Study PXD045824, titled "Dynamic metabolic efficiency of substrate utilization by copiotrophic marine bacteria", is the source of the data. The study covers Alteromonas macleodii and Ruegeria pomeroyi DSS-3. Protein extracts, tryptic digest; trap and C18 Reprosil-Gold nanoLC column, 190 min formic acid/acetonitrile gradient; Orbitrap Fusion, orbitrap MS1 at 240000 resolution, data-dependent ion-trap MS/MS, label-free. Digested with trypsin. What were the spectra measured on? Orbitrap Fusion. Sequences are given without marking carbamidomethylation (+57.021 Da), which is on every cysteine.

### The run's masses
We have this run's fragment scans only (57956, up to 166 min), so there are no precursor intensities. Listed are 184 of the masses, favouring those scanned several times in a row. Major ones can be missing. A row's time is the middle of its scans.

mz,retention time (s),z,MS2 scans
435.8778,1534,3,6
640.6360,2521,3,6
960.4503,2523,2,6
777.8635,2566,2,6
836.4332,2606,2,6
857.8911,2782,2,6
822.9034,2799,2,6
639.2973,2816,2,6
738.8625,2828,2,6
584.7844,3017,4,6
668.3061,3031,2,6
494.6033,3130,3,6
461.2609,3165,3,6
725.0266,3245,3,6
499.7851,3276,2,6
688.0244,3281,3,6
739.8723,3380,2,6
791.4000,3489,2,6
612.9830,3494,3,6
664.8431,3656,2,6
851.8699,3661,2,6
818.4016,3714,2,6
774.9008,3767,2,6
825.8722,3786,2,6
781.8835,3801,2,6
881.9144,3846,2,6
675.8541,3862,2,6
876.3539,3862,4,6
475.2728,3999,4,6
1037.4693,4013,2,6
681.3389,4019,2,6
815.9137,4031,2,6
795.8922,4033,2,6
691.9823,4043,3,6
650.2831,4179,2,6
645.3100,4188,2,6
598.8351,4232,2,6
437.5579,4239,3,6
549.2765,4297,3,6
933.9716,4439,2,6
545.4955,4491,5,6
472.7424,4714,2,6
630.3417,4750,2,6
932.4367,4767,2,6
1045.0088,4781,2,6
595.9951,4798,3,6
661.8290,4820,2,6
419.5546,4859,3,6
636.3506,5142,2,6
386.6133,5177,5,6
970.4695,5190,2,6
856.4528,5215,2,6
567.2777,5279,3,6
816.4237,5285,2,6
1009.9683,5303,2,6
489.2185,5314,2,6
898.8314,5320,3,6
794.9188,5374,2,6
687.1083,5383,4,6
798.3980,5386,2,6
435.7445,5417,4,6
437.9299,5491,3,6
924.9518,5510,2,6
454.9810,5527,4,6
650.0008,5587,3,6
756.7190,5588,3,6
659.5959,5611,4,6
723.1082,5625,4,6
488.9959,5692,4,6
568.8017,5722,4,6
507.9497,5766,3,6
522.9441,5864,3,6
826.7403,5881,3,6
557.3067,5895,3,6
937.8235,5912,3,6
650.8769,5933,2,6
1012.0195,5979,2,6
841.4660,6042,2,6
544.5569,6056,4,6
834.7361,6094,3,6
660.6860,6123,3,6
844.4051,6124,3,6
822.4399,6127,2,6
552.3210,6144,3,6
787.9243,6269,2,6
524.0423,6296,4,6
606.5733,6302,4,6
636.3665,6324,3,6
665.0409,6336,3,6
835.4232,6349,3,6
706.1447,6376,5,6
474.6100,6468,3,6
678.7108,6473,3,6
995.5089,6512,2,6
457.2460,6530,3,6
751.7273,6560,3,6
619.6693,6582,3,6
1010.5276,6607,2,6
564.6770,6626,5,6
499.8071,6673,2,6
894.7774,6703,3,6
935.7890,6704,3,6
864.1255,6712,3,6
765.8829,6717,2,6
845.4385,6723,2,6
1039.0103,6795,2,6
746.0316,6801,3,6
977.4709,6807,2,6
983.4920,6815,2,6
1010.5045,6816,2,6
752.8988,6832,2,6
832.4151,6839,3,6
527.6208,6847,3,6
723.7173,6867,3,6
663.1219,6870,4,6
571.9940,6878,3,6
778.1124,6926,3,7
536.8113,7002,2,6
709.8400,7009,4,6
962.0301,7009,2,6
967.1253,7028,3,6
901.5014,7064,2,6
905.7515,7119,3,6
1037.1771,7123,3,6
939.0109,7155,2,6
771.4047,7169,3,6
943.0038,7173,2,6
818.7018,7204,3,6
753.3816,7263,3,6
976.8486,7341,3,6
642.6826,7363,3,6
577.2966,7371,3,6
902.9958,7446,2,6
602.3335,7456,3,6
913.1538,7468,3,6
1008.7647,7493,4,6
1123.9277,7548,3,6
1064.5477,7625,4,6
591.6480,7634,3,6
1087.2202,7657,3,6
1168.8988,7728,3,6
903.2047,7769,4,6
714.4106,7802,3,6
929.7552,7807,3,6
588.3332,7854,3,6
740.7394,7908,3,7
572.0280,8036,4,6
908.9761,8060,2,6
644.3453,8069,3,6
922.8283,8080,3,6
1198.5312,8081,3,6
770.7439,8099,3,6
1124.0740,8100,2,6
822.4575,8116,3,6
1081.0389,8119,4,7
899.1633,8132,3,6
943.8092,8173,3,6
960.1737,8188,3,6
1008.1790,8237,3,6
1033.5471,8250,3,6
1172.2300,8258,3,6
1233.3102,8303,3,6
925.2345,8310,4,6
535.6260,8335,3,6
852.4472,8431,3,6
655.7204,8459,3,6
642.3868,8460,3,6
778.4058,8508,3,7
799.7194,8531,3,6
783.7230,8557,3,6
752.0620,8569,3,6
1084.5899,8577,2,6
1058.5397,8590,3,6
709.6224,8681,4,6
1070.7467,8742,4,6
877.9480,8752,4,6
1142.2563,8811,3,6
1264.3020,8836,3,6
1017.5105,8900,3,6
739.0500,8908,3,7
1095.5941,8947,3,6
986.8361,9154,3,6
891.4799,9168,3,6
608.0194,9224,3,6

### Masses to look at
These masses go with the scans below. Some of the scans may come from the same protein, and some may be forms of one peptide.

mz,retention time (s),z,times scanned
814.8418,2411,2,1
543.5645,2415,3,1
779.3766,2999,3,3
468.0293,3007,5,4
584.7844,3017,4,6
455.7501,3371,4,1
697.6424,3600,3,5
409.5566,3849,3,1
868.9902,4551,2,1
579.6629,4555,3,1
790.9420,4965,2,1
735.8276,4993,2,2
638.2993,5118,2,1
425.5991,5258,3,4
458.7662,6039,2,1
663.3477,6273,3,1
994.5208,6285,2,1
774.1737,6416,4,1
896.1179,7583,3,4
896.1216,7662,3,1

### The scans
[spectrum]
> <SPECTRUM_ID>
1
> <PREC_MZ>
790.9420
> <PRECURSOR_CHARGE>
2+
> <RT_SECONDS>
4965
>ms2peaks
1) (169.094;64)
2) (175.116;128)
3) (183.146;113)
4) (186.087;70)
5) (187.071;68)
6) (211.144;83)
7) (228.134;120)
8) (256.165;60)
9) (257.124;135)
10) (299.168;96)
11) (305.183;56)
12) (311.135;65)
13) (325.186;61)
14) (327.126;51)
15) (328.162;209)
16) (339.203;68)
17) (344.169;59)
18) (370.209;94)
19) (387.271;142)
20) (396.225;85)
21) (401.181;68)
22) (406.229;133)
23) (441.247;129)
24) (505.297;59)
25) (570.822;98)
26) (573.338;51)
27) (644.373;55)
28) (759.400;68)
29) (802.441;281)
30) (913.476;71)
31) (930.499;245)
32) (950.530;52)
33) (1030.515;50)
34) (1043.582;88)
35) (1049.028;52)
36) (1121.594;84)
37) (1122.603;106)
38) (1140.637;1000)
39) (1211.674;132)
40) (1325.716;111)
Proposed peptide: AAINAPIQGTAADVIR
Est. probability: 99%
Interpreted peaks:
- y1 +R, 175.12
- y3 +VI, 387.27
- y5 +AD, 573.34
- y6 +A, 644.37
- y8 +GT, 802.44
- y9 +Q, 930.50
- y10 +I, 1043.58
- y11 +P, 1140.64
- y11^2, 570.82
- y12 +A, 1211.67
- y13 +N, 1325.72
- b3 +AAI, 256.17
- b4 +N, 370.21
- b5 +A, 441.25
- y9-17, 913.48
- int(NA), 186.09
- int(PI), 211.14
- int(IN), 228.13
- int(PIQ), 339.20
- int(INAP), 396.23
Looks chimeric with: GEGTLGNGGAFLVTTGK (2+, m/z 789.91): b2 187.07, y3 305.18, y4 406.23, y5 505.30, y10 950.53, y12 1121.59

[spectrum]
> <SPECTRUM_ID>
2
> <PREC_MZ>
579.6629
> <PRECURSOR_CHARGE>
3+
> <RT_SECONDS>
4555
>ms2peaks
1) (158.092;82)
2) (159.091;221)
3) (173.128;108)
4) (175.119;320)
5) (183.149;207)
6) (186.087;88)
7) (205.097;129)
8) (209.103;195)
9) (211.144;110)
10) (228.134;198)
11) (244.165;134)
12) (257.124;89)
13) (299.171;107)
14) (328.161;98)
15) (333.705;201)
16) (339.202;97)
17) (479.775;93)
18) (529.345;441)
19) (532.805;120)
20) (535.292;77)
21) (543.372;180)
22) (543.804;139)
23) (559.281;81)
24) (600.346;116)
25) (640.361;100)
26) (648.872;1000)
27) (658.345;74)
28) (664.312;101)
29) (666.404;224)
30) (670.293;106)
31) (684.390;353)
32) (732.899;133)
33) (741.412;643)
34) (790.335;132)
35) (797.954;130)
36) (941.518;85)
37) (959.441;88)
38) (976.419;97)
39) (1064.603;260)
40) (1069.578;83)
Relative to scan 1, the neutral mass is about 156.10 Da heavier. Shared peaks include that scan's y1. Shifted by that mass, divided by the ion's charge: that scan's y3 to 543.37 (y4 here), y11^2 to 648.87 (y12^2 here).
Proposed peptide: AAINAPIQGTAADVIRR
Est. probability: 99%
Interpreted peaks:
- y1 +R, 175.12
- y4 +VIR, 543.37
- y9^2, 479.78
- y10^2 +Q, 543.80
- y11^2 +I, 600.35
- y12^2 +P, 648.87
- y13^2 +A, 684.39
- y14^2 +N, 741.41
- y15^2 +I, 797.95
- y1-17, 158.09
- y9-17, 941.52
- y10-17, 1069.58
- y10-17^2, 535.29
- y12-17^2, 640.36
- y14-17^2, 732.90
- int(PI-28), 183.15
- int(NA), 186.09
- int(PI), 211.14
- int(IN), 228.13
- int(AIN), 299.17
- int(PIQ), 339.20
Looks chimeric with: FGADAHAPGMLHGAILR (3+, m/z 578.63): b2 205.10, y5 529.35, y6 666.40, b7 670.29, y10 1064.60

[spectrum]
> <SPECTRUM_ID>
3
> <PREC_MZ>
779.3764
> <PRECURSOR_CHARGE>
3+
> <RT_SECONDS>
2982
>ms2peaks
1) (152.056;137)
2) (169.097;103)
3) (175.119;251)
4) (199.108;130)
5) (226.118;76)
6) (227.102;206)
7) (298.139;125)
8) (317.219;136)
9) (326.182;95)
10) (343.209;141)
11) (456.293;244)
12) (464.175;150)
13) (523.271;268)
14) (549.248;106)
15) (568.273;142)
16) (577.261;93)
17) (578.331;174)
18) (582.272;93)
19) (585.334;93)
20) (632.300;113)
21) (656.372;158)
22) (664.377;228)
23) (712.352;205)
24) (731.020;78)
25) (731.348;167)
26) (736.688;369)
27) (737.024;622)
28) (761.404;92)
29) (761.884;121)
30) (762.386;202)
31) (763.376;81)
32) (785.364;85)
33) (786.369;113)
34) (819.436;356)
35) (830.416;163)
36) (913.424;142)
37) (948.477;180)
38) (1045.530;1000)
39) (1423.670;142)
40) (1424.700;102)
Proposed peptide: GAPAENHHVGPSHPEYAELPAR
Est. probability: 99%
Interpreted peaks:
- y1 +R, 175.12
- y3 +PA, 343.21
- y4 +L, 456.29
- y5 +E, 585.33
- y6 +A, 656.37
- y7 +Y, 819.44
- y8 +E, 948.48
- y9 +P, 1045.53
- y9^2, 523.27
- y13^2, 712.35
- y14^2 +V, 761.88
- y15^2 +H, 830.42
- y20^3, 736.69
- b3 +GAP, 226.12
- b9, 913.42
- y3-17, 326.18
- int(AP), 169.10
- int(PE-28), 199.11
- int(PE), 227.10
- int(PAE), 298.14
- y20^3 M+1, 737.02
- y14^2 M+1, 762.39

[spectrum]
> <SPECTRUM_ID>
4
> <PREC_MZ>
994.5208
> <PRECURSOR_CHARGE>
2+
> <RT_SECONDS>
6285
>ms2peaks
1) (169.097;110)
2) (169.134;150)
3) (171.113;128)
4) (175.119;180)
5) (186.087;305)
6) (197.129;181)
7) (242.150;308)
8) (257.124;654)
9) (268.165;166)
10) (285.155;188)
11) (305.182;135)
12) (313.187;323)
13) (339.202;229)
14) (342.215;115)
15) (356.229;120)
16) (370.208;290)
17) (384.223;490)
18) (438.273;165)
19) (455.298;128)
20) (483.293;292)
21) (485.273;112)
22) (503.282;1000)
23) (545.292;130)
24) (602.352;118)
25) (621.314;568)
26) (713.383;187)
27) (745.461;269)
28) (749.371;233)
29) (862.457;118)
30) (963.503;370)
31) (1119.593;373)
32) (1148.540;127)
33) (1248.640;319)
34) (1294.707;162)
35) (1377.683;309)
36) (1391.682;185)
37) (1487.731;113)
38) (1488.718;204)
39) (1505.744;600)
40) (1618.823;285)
Proposed peptide: GQALIQEEGVTIQPYWR
Est. probability: 90%
Interpreted peaks:
- y1 +R, 175.12
- y4 +PYW, 621.31
- y5 +Q, 749.37
- y6 +I, 862.46
- y7 +T, 963.50
- y9 +GV, 1119.59
- y10 +E, 1248.64
- y11 +E, 1377.68
- y12 +Q, 1505.74
- y13 +I, 1618.82
- b2 +GQ, 186.09
- b3 +A, 257.12
- b4 +L, 370.21
- b5 +I, 483.29
- y12-18, 1487.73
- y12-17, 1488.72
- a4, 342.22
- a5, 455.30
- int(IQP), 339.20
Looks chimeric with: AVAAAVLGDGNAVEFVPTTGK (2+, m/z 994.02): b2 171.11, b3 242.15, y3 305.18, b4 313.19, b5 384.22, y5 503.28, y6 602.35, y14 1391.68

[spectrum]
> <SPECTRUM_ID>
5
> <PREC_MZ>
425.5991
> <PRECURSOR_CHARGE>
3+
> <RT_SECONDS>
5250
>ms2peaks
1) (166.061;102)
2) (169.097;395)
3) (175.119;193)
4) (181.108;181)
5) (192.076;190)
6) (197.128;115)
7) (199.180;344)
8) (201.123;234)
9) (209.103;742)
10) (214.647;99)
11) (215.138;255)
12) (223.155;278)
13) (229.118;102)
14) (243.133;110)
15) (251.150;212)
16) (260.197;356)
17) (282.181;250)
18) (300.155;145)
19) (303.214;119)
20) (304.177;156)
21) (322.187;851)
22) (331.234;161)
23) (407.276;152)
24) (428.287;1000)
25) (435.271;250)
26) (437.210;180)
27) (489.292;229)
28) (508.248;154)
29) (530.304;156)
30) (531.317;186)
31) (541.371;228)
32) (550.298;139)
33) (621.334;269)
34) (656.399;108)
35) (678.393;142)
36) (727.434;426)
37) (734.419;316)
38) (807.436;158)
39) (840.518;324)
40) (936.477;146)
Proposed peptide: ILAHIADIPALK
Est. probability: 99%
Interpreted peaks:
- y2 +LK, 260.20
- y3 +A, 331.23
- y4 +P, 428.29
- y4^2, 214.65
- y5 +I, 541.37
- y6 +D, 656.40
- y7 +A, 727.43
- y8 +I, 840.52
- y9^2 +H, 489.29
- b4, 435.27
- b7 +IAD, 734.42
- a2, 199.18
- a4, 407.28
- int(IPA), 282.18
- int(IAD), 300.16
- int(LAH), 322.19

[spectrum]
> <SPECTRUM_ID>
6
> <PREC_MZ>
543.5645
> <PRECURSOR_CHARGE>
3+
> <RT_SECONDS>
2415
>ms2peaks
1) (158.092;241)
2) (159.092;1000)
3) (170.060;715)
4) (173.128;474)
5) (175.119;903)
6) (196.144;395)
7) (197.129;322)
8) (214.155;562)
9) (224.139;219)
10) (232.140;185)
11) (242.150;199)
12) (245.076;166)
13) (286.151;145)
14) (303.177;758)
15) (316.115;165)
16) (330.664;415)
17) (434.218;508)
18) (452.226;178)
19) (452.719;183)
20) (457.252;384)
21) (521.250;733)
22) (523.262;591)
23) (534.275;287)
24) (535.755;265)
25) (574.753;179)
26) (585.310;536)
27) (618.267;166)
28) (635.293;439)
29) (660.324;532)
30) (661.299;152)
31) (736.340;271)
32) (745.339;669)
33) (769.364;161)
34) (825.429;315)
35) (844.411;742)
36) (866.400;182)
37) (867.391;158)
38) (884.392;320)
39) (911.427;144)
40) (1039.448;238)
Proposed peptide: WCDKSSETNSMAGR
Est. probability: 99%
Interpreted peaks:
- y1 +R, 175.12
- y2 +G, 232.14
- y3 +A, 303.18
- y4 +M, 434.22
- y5 +S, 521.25
- y6 +N, 635.29
- y7 +T, 736.34
- y10 +SSE, 1039.45
- y1-17, 158.09
- y3-17, 286.15
- y6-17, 618.27
- Imm-W, 159.09

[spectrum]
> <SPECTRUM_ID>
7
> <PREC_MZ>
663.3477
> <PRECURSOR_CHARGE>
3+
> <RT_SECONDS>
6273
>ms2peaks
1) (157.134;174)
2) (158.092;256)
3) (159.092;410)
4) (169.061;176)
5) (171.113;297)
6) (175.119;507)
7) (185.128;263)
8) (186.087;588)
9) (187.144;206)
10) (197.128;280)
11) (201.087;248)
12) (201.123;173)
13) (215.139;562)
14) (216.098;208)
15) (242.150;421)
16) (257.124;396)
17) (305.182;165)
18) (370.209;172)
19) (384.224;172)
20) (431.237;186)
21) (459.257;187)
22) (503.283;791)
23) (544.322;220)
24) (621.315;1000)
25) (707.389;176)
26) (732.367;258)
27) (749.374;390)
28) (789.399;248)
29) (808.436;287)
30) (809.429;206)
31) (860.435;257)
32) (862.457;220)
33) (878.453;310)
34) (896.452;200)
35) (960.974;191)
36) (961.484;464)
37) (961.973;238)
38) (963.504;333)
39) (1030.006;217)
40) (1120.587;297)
The same neutral mass as scan 4, in a different charge state and at about the same time. Recurring here: scan 4's b2, b3, b4, y1, y4, y5, y6 and y7.
Proposed peptide: GQALIQEEGVTIQPYWR
Est. probability: 99%
Interpreted peaks:
- y1 +R, 175.12
- y4 +PYW, 621.32
- y5 +Q, 749.37
- y6 +I, 862.46
- y7 +T, 963.50
- b2 +GQ, 186.09
- b3 +A, 257.12
- b4 +L, 370.21
- b2-17, 169.06
- a2, 158.09
- Imm-W, 159.09

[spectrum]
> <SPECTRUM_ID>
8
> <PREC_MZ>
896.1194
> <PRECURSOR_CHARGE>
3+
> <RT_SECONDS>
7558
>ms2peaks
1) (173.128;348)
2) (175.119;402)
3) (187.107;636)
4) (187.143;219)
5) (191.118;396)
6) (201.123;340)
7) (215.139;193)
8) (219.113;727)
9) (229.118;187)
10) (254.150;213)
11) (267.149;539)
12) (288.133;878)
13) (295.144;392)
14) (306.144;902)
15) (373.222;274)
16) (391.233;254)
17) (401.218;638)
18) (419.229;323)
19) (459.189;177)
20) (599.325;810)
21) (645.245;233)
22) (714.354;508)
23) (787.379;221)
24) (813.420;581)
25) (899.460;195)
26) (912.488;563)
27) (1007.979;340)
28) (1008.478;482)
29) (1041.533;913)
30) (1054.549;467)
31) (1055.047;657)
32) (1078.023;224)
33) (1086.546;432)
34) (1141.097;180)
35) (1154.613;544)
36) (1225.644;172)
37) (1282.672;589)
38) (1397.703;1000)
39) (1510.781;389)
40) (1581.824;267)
Proposed peptide: FASLIDADSGQAIDGAIEVVDSHTVR
Est. probability: 99%
Interpreted peaks:
- y1 +R, 175.12
- y5, 599.33
- y6 +D, 714.35
- y7 +V, 813.42
- y8 +V, 912.49
- y9 +E, 1041.53
- y10 +I, 1154.61
- y11 +A, 1225.64
- y12 +G, 1282.67
- y13 +D, 1397.70
- y14 +I, 1510.78
- y15 +A, 1581.82
- y21^2, 1078.02
- b2 +FA, 219.11
- b3 +S, 306.14
- b4 +L, 419.23
- b3-18, 288.13
- b4-18, 401.22
- a2, 191.12
- a4, 391.23
- int(SL-28), 173.13
- int(SL), 201.12
- int(ID), 229.12

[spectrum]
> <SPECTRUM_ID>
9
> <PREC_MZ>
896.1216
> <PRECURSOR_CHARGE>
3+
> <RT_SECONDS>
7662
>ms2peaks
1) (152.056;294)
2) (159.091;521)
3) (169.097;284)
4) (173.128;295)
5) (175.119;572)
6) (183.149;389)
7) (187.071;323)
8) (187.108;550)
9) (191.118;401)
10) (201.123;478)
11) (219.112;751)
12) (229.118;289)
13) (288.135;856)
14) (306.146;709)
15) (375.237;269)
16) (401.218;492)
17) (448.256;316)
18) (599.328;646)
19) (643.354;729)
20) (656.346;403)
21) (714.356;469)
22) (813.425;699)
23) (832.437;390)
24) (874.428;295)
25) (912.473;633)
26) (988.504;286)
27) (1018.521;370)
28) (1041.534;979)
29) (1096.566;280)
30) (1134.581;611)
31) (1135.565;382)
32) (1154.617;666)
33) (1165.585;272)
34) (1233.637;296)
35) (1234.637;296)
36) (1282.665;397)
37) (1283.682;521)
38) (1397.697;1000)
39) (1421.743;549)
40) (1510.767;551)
The same precursor as scan 8, but 2 min later. The peaks in common include that scan's y5, y6, y7, y9, y10, y12, y13 and y14.
Proposed peptide: FASLIDADSGQAIDGAIEVVDSHTVR
Est. probability: 90%
Interpreted peaks:
- y1 +R, 175.12
- y3 +TV, 375.24
- y5 +SH, 599.33
- y6 +D, 714.36
- y7 +V, 813.43
- y9 +EV, 1041.53
- y10 +I, 1154.62
- y12 +GA, 1282.67
- y13 +D, 1397.70
- y14 +I, 1510.77
- y24^2, 1234.64
- b2 +FA, 219.11
- b3 +S, 306.15
- b3-18, 288.14
- b4-18, 401.22
- a2, 191.12
- int(SL-28), 173.13
- int(DA), 187.07
- int(SL), 201.12
- int(ID), 229.12

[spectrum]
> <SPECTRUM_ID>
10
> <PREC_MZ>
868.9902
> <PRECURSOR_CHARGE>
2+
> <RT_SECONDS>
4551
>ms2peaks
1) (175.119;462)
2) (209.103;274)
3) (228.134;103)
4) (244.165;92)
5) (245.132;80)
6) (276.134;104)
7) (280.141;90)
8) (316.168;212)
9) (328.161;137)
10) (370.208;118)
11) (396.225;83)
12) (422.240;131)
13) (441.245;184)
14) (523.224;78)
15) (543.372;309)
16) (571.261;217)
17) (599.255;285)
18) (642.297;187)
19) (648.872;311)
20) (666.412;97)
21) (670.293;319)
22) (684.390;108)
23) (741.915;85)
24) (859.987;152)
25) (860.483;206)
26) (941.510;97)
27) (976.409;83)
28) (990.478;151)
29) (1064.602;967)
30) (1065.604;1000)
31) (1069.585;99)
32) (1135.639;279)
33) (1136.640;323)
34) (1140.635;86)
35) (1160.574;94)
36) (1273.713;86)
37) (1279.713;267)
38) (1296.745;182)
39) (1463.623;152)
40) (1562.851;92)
The same neutral mass as scan 2, in a different charge state and at about the same time. Recurring here: that scan's y1, y4, y12^2 and y13^2.
Proposed peptide: AAINAPIQGTAADVIRR
Est. probability: 90%
Interpreted peaks:
- y1 +R, 175.12
- y4 +VIR, 543.37
- y12, 1296.75
- y12^2, 648.87
- y13^2 +A, 684.39
- b4, 370.21
- b5 +A, 441.25
- b16, 1562.85
- y9-17, 941.51
- y12-17, 1279.71
- precursor-18^2, 859.99
- precursor-17^2, 860.48
- int(INAP), 396.23
Looks chimeric with: FGADAHAPGMLHGAILR (2+, m/z 867.45): b3 276.13, b6 599.26, b7 670.29, y10 1064.60, y11 1135.64

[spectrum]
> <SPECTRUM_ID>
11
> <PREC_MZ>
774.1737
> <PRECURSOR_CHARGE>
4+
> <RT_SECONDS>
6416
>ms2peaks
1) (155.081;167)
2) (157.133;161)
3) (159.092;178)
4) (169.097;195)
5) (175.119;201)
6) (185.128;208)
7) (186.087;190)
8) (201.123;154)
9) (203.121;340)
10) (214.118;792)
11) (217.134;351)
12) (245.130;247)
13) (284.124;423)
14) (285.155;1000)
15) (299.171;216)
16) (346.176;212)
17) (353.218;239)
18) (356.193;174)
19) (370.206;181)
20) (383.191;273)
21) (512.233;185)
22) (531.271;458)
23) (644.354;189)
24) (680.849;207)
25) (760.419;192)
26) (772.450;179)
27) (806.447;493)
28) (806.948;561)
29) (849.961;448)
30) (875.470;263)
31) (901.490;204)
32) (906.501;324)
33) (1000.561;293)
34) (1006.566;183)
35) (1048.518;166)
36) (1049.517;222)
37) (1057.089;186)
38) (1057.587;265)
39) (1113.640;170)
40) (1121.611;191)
Proposed peptide: unknown
Several fragments fit a peptide of similar m/z: VNAIAPGEVETSILSPGTDKIVEKLPMQR (4+, m/z 773.92): y1 175.12, b2 214.12, b3 285.16, y4 531.27, y5 644.35, y6 772.45, y7 901.49, y8 1000.56, y9 1113.64

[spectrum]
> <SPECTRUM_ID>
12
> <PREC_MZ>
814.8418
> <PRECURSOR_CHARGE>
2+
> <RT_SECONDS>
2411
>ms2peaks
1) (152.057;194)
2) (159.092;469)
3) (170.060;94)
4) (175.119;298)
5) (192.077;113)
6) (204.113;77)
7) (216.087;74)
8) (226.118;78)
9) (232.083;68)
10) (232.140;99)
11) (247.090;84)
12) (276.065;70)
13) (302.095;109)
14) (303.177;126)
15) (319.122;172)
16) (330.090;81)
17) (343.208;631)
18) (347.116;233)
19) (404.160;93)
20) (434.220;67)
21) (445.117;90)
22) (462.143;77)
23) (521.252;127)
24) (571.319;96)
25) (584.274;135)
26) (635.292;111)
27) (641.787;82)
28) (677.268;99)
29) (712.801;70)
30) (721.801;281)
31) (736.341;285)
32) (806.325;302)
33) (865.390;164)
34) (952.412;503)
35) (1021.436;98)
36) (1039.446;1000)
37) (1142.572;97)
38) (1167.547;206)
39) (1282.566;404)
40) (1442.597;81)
Same neutral mass as scan 6, in a different charge state and at about the same time. Shared peaks include scan 6's y1, y2, y3, y4, y5, y6, y7 and y10.
Proposed peptide: WCDKSSETNSMAGR
Est. probability: 99%
Interpreted peaks:
- y1 +R, 175.12
- y2 +G, 232.14
- y3 +A, 303.18
- y4 +M, 434.22
- y5 +S, 521.25
- y6 +N, 635.29
- y7 +T, 736.34
- y8 +E, 865.39
- y9 +S, 952.41
- y10 +S, 1039.45
- y11 +K, 1167.55
- y11^2, 584.27
- y12 +D, 1282.57
- y12^2, 641.79
- y13 +C, 1442.60
- y13^2, 721.80
- b2 +WC, 347.12
- b3 +D, 462.14
- b5 +KS, 677.27
- y10-18, 1021.44
- y13-18^2, 712.80
- a2, 319.12
- precursor-17^2, 806.33
- int(CD), 276.07
- int(CDK), 404.16
- Imm-W, 159.09

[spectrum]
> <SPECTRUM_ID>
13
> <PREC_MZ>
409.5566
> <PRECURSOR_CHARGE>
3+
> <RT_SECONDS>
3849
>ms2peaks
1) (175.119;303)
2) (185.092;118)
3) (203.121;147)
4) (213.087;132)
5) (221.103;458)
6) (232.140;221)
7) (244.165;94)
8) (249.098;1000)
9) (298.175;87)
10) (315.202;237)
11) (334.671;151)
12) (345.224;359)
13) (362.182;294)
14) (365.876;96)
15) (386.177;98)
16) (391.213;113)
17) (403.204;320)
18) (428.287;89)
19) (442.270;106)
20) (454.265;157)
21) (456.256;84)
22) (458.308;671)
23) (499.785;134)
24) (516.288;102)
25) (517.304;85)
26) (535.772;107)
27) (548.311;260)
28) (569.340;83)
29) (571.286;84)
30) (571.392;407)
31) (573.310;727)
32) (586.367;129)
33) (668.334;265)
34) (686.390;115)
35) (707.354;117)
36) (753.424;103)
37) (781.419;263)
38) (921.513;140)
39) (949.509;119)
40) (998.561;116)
Proposed peptide: MPDAIRDLPAK
Est. probability: 90%
Interpreted peaks:
- y3 +PAK, 315.20
- y4 +L, 428.29
- y8^2, 442.27
- y9 +D, 998.56
- y9^2, 499.79
- y10^2 +P, 548.31
- y10^3, 365.88
- y3-17, 298.18
Looks chimeric with: LKSPLIGINNR (3+, m/z 408.92): y1 175.12, y3 403.20, y4 516.29, y5 573.31, y6 686.39

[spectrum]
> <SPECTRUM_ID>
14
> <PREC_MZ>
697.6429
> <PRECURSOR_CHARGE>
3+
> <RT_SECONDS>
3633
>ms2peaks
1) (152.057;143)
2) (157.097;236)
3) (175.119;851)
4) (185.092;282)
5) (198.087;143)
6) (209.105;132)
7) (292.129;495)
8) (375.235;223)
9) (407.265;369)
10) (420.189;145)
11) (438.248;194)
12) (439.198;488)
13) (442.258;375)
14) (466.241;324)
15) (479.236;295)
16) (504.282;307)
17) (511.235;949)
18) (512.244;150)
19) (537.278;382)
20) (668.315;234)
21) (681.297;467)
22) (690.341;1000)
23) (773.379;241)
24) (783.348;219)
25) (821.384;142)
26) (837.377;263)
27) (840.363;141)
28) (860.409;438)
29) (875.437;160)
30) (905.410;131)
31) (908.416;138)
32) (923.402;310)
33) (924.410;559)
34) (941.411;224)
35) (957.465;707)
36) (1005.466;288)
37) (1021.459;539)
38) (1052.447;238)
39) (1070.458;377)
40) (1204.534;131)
Proposed peptide: not identified

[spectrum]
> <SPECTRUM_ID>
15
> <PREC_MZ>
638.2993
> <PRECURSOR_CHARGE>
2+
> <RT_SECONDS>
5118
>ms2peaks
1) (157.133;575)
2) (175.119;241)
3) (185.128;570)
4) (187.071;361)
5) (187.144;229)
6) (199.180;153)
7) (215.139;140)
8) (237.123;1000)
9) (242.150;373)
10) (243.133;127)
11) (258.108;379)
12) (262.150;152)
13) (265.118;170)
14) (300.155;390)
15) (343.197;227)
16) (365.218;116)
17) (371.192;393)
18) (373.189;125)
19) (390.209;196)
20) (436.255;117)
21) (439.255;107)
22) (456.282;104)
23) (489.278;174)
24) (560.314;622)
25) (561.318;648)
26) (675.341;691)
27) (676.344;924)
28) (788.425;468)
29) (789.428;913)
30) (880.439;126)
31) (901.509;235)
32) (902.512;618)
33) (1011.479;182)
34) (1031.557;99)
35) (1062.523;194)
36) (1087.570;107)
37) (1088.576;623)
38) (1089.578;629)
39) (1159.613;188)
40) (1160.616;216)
Proposed peptide: TYMDDTIAFAK
Est. probability: 90%
Interpreted peaks:
- y3 +FAK, 365.22
- y4 +A, 436.26
- y8, 880.44
- y9 +M, 1011.48
- b2 +TY, 265.12
- a2, 237.12

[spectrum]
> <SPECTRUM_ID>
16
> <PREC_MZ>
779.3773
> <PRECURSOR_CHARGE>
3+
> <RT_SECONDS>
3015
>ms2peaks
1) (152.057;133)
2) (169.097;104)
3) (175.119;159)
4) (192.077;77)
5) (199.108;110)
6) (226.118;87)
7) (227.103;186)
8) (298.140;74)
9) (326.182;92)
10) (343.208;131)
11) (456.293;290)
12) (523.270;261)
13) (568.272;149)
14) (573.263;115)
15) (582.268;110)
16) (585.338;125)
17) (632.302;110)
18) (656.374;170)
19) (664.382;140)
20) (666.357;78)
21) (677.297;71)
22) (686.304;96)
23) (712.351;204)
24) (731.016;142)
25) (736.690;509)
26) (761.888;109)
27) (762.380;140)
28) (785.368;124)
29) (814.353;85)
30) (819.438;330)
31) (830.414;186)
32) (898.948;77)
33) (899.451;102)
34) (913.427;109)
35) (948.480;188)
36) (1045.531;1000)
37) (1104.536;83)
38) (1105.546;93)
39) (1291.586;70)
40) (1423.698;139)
The same precursor as scan 3. Shared peaks include scan 3's y7, y8, y9, y9^2, y13^2, y14^2, y15^2 and y20^3.
Proposed peptide: GAPAENHHVGPSHPEYAELPAR
Est. probability: 99%
Interpreted peaks:
- y1 +R, 175.12
- y3 +PA, 343.21
- y4 +L, 456.29
- y5 +E, 585.34
- y6 +A, 656.37
- y7 +Y, 819.44
- y8 +E, 948.48
- y9 +P, 1045.53
- y9^2, 523.27
- y13, 1423.70
- y13^2, 712.35
- y14^2 +V, 761.89
- y15^2 +H, 830.41
- y16^2 +H, 898.95
- y20^2, 1104.54
- y20^3, 736.69
- b3 +GAP, 226.12
- b7, 677.30
- b8 +H, 814.35
- b9 +V, 913.43
- b13, 1291.59
- y3-17, 326.18
- int(AP), 169.10
- int(PE-28), 199.11
- int(PE), 227.10
- int(PAE), 298.14
- int(PAENHH), 686.30
- y16^2 M+1, 899.45

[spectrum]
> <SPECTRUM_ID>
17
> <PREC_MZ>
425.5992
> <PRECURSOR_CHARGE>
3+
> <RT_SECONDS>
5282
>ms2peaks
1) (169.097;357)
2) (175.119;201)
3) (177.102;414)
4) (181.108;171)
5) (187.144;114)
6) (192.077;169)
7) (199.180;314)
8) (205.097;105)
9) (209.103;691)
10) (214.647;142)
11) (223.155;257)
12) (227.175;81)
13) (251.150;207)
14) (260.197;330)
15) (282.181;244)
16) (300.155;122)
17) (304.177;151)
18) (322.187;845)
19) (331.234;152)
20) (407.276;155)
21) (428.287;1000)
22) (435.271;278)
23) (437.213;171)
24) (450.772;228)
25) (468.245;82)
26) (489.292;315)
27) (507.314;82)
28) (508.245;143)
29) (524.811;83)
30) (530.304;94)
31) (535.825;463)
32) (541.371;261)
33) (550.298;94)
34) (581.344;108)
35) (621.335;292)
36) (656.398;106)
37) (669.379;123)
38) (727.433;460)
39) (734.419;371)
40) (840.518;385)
The same precursor as scan 5. Shared peaks include that scan's y3, y4, y4^2, y5, y6, y7, y8 and y9^2.
Proposed peptide: ILAHIADIPALK
Est. probability: 99%
Interpreted peaks:
- y2 +LK, 260.20
- y3 +A, 331.23
- y4 +P, 428.29
- y4^2, 214.65
- y5 +I, 541.37
- y6 +D, 656.40
- y7 +A, 727.43
- y8 +I, 840.52
- y9^2 +H, 489.29
- y10^2 +A, 524.81
- b2 +IL, 227.18
- b4 +AH, 435.27
- b7 +IAD, 734.42
- a2, 199.18
- a4, 407.28
- int(PA), 169.10
- int(AH-28), 181.11
- int(AH), 209.10
- int(HI-28), 223.16
- int(HI), 251.15
- int(IPA), 282.18
- int(IAD), 300.16
- int(LAH), 322.19
- int(HIAD), 437.21

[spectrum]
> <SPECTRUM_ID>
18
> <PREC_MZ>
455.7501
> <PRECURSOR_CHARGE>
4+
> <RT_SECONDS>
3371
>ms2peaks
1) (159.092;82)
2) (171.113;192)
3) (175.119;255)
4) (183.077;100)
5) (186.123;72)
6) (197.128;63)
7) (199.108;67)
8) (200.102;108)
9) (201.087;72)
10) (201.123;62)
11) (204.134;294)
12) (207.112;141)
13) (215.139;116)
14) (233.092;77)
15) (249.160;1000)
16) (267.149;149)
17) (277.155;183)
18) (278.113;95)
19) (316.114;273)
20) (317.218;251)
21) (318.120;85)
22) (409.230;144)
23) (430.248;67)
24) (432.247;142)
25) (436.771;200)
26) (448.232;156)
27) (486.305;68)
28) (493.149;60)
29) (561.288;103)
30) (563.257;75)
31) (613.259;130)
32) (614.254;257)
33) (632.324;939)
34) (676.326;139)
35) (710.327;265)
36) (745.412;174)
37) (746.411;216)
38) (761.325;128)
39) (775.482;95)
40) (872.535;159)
Proposed peptide: AVYNPTSDVPPKKFQK via the M+1 peak
Est. probability: 90%
Interpreted peaks:
- y6, 775.48
- y7 +P, 872.54
- y7^2, 436.77
- y8^2 +V, 486.31
- b2 +AV, 171.11
Looks chimeric with: YLAEDLGK (2+, m/z 454.74): y2 204.13, b2 277.16, y3 317.22, y4 432.25, y5 561.29, y6 632.32, y7 745.41

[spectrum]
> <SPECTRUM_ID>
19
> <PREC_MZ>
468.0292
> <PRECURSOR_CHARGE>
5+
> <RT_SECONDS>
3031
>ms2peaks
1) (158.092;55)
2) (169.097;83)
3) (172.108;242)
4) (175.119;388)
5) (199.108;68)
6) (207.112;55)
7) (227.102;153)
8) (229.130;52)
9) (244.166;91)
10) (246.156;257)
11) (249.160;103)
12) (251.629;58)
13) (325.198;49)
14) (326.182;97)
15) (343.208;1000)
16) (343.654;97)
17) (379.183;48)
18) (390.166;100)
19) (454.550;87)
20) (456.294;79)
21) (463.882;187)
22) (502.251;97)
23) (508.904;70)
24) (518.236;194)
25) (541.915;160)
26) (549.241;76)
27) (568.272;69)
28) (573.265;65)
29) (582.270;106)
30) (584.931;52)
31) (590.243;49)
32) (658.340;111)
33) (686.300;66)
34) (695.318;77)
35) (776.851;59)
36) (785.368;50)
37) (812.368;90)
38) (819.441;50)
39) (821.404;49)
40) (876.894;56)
Same neutral mass as scan 16, in a different charge state and at about the same time. Shared peaks include scan 16's y1, y3, y4 and y7.
Proposed peptide: GAPAENHHVGPSHPEYAELPAR
Est. probability: 60%
Not ruled out: other (40%)
Interpreted peaks:
- y1 +R, 175.12
- y2 +A, 246.16
- y3 +P, 343.21
- y3^2, 172.11
- y4 +L, 456.29
- y7 +YAE, 819.44
- y1-17, 158.09
- y2-17, 229.13
- y3-18, 325.20
- y3-17, 326.18
- y15-18^2, 821.40
- int(AP), 169.10
- int(PE-28), 199.11
- int(PE), 227.10
- int(PEY), 390.17
- int(PAENH), 549.24
- int(PEYAE), 590.24
- int(PAENHH), 686.30

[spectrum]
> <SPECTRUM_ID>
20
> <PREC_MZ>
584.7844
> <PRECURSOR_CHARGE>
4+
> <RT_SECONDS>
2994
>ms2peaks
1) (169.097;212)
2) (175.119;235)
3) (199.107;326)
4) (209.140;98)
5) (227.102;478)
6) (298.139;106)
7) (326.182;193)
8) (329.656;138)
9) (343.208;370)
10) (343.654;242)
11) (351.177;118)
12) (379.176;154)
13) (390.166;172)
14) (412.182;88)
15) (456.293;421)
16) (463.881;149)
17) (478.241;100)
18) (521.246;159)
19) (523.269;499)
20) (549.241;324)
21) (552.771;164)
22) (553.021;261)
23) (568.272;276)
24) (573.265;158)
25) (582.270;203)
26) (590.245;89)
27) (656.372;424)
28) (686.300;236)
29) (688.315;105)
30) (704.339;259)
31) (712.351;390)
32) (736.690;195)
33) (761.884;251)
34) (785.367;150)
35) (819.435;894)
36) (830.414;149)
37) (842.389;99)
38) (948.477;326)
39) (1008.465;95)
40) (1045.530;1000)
Same neutral mass as scan 3, at another charge and at about the same time. The peaks in common include scan 3's y7, y8, y9, y9^2, y13^2, y14^2, y15^2 and y20^3.
Proposed peptide: GAPAENHHVGPSHPEYAELPAR
Est. probability: 99%
Interpreted peaks:
- y1 +R, 175.12
- y3 +PA, 343.21
- y4 +L, 456.29
- y6 +AE, 656.37
- y7 +Y, 819.44
- y8 +E, 948.48
- y9 +P, 1045.53
- y9^2, 523.27
- y13^2, 712.35
- y14^2 +V, 761.88
- y15^2 +H, 830.41
- y19^3, 704.34
- y20^3 +P, 736.69
- y20^4, 552.77
- y3-17, 326.18
- int(AP), 169.10
- int(PE-28), 199.11
- int(PE), 227.10
- int(PAE), 298.14
- int(PEY), 390.17
- int(PAEN), 412.18
- int(PAENH), 549.24
- int(PEYAE), 590.25
- int(PAENHH), 686.30
- y20^4 M+1, 553.02

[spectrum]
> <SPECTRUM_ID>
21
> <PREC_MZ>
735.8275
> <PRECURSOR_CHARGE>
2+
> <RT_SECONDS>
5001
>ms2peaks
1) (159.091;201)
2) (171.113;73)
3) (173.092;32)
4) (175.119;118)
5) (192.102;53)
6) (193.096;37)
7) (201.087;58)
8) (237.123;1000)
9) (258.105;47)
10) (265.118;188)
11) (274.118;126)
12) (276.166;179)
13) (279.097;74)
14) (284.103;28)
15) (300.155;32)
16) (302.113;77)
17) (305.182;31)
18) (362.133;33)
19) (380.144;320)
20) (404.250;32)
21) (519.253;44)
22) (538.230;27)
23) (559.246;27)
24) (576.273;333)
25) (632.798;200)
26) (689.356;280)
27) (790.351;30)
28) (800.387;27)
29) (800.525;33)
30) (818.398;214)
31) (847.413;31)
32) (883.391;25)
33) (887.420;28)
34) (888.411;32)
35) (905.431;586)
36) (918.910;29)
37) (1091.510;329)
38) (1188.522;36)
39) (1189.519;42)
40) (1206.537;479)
Proposed peptide: TYDWSELGNETR
Est. probability: 99%
Interpreted peaks:
- y1 +R, 175.12
- y2 +T, 276.17
- y4 +NE, 519.25
- y5 +G, 576.27
- y6 +L, 689.36
- y7 +E, 818.40
- y8 +S, 905.43
- y9 +W, 1091.51
- y10 +D, 1206.54
- b2 +TY, 265.12
- b3 +D, 380.14
- y5-17, 559.25
- y7-18, 800.39
- y8-18, 887.42
- y8-17, 888.41
- y10-18, 1188.52
- y10-17, 1189.52
- b3-18, 362.13
- a2, 237.12
- int(LG), 171.11
- int(WS), 274.12
- int(YD), 279.10
- int(ELG), 300.16
- int(DW), 302.11
- Imm-W, 159.09

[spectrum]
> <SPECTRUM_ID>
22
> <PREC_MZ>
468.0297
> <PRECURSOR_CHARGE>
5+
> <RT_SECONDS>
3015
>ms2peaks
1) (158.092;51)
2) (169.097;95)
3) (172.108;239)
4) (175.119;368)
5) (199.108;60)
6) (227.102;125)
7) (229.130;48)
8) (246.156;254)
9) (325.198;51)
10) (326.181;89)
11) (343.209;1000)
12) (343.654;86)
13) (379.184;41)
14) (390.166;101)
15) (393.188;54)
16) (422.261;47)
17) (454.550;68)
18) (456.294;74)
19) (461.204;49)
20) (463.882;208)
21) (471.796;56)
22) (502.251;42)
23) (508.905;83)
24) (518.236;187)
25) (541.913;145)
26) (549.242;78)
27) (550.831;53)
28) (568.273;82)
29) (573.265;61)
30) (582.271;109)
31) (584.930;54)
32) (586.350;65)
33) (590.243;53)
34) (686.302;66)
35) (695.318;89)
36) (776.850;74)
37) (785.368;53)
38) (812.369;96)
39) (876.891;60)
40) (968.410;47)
The same neutral mass as scan 16, at another charge and at about the same time. Shared peaks include scan 16's y1, y3 and y4.
Proposed peptide: GAPAENHHVGPSHPEYAELPAR
Est. probability: 60%
Not ruled out: other (40%)
Interpreted peaks:
- y1 +R, 175.12
- y2 +A, 246.16
- y3 +P, 343.21
- y3^2, 172.11
- y4 +L, 456.29
- y1-17, 158.09
- y2-17, 229.13
- y3-18, 325.20
- y3-17, 326.18
- int(AP), 169.10
- int(PE-28), 199.11
- int(PE), 227.10
- int(PEY), 390.17
- int(PEYA), 461.20
- int(PAENH), 549.24
- int(PEYAE), 590.24
- int(PAENHH), 686.30

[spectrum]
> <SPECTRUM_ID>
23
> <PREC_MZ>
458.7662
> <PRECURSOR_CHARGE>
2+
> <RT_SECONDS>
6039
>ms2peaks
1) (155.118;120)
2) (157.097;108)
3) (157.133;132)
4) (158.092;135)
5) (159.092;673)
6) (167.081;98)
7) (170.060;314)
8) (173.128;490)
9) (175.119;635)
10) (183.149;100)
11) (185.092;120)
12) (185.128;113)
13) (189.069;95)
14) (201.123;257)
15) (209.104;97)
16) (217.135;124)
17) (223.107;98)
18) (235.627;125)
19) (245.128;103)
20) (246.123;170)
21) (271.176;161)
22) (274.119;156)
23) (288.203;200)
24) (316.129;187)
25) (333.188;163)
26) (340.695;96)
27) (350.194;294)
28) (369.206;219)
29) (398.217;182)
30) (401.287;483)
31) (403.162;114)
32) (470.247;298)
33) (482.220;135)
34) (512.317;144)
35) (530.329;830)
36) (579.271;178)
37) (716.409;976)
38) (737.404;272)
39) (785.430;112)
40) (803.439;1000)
Proposed peptide: LSWEILR
Est. probability: 99%
Interpreted peaks:
- y1 +R, 175.12
- y2 +L, 288.20
- y3 +I, 401.29
- y4 +E, 530.33
- y5 +W, 716.41
- y6 +S, 803.44
- b2 +LS, 201.12
- y1-17, 158.09
- y2-17, 271.18
- y4-18, 512.32
- y5-17^2, 350.19
- y6-18, 785.43
- a2, 173.13
- int(SW-28), 246.12
- int(SW), 274.12
- int(WE), 316.13
- int(SWE), 403.16
- Imm-W, 159.09

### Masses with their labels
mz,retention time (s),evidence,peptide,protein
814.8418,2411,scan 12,WCDKSSETNSMAGR,"Oligopeptide/dipeptide ABC transporter, periplasmic substrate-binding protein (Q5LSV7)"
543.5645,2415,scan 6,WCDKSSETNSMAGR,"Oligopeptide/dipeptide ABC transporter, periplasmic substrate-binding protein (Q5LSV7)"
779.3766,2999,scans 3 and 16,GAPAENHHVGPSHPEYAELPAR,"Oligopeptide/dipeptide ABC transporter, periplasmic substrate-binding protein (Q5LSV7)"
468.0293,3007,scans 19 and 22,GAPAENHHVGPSHPEYAELPAR (uncertain),"Oligopeptide/dipeptide ABC transporter, periplasmic substrate-binding protein (Q5LSV7), if the peptide is right"
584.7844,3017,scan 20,GAPAENHHVGPSHPEYAELPAR,"Oligopeptide/dipeptide ABC transporter, periplasmic substrate-binding protein (Q5LSV7)"
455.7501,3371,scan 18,AVYNPTSDVPPKKFQK via the M+1 peak,asd
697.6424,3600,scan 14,no label,-
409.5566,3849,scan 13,MPDAIRDLPAK,polA
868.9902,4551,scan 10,AAINAPIQGTAADVIRR,polA
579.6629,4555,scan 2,AAINAPIQGTAADVIRR,polA
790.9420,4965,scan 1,AAINAPIQGTAADVIR,polA
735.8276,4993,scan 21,TYDWSELGNETR,"Oligopeptide/dipeptide ABC transporter, periplasmic substrate-binding protein (Q5LSV7)"
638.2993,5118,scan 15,TYMDDTIAFAK,polA
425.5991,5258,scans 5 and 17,ILAHIADIPALK,polA
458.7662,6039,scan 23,LSWEILR,"Oxidoreductase, GMC family (Q5LUT2)"
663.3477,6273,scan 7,GQALIQEEGVTIQPYWR,"Oligopeptide/dipeptide ABC transporter, periplasmic substrate-binding protein (Q5LSV7)"
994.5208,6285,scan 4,GQALIQEEGVTIQPYWR,"Oligopeptide/dipeptide ABC transporter, periplasmic substrate-binding protein (Q5LSV7)"
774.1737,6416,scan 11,no label,-
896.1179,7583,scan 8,FASLIDADSGQAIDGAIEVVDSHTVR,"Oligopeptide/dipeptide ABC transporter, periplasmic substrate-binding protein (Q5LSV7)"
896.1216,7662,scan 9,FASLIDADSGQAIDGAIEVVDSHTVR,"Oligopeptide/dipeptide ABC transporter, periplasmic substrate-binding protein (Q5LSV7)"

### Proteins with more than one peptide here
- Scans 1, 2, 5, 10, 13, 15 and 17: 5 peptides of DNA polymerase I (polA, Q5LLS7). These scans cover residues 717-728, 804-814, 845-861 and 866-876 of its 933 residues.
- Scans 3, 4, 6, 7, 8, 9, 12, 16, 20 and 21: 5 peptides of Oligopeptide/dipeptide ABC transporter, periplasmic substrate-binding protein (SPO1659, Q5LSV7). These scans cover residues 136-147, 207-246, 415-436 and 562-578 of its 608 residues. Scans 19 and 22 may belong here too.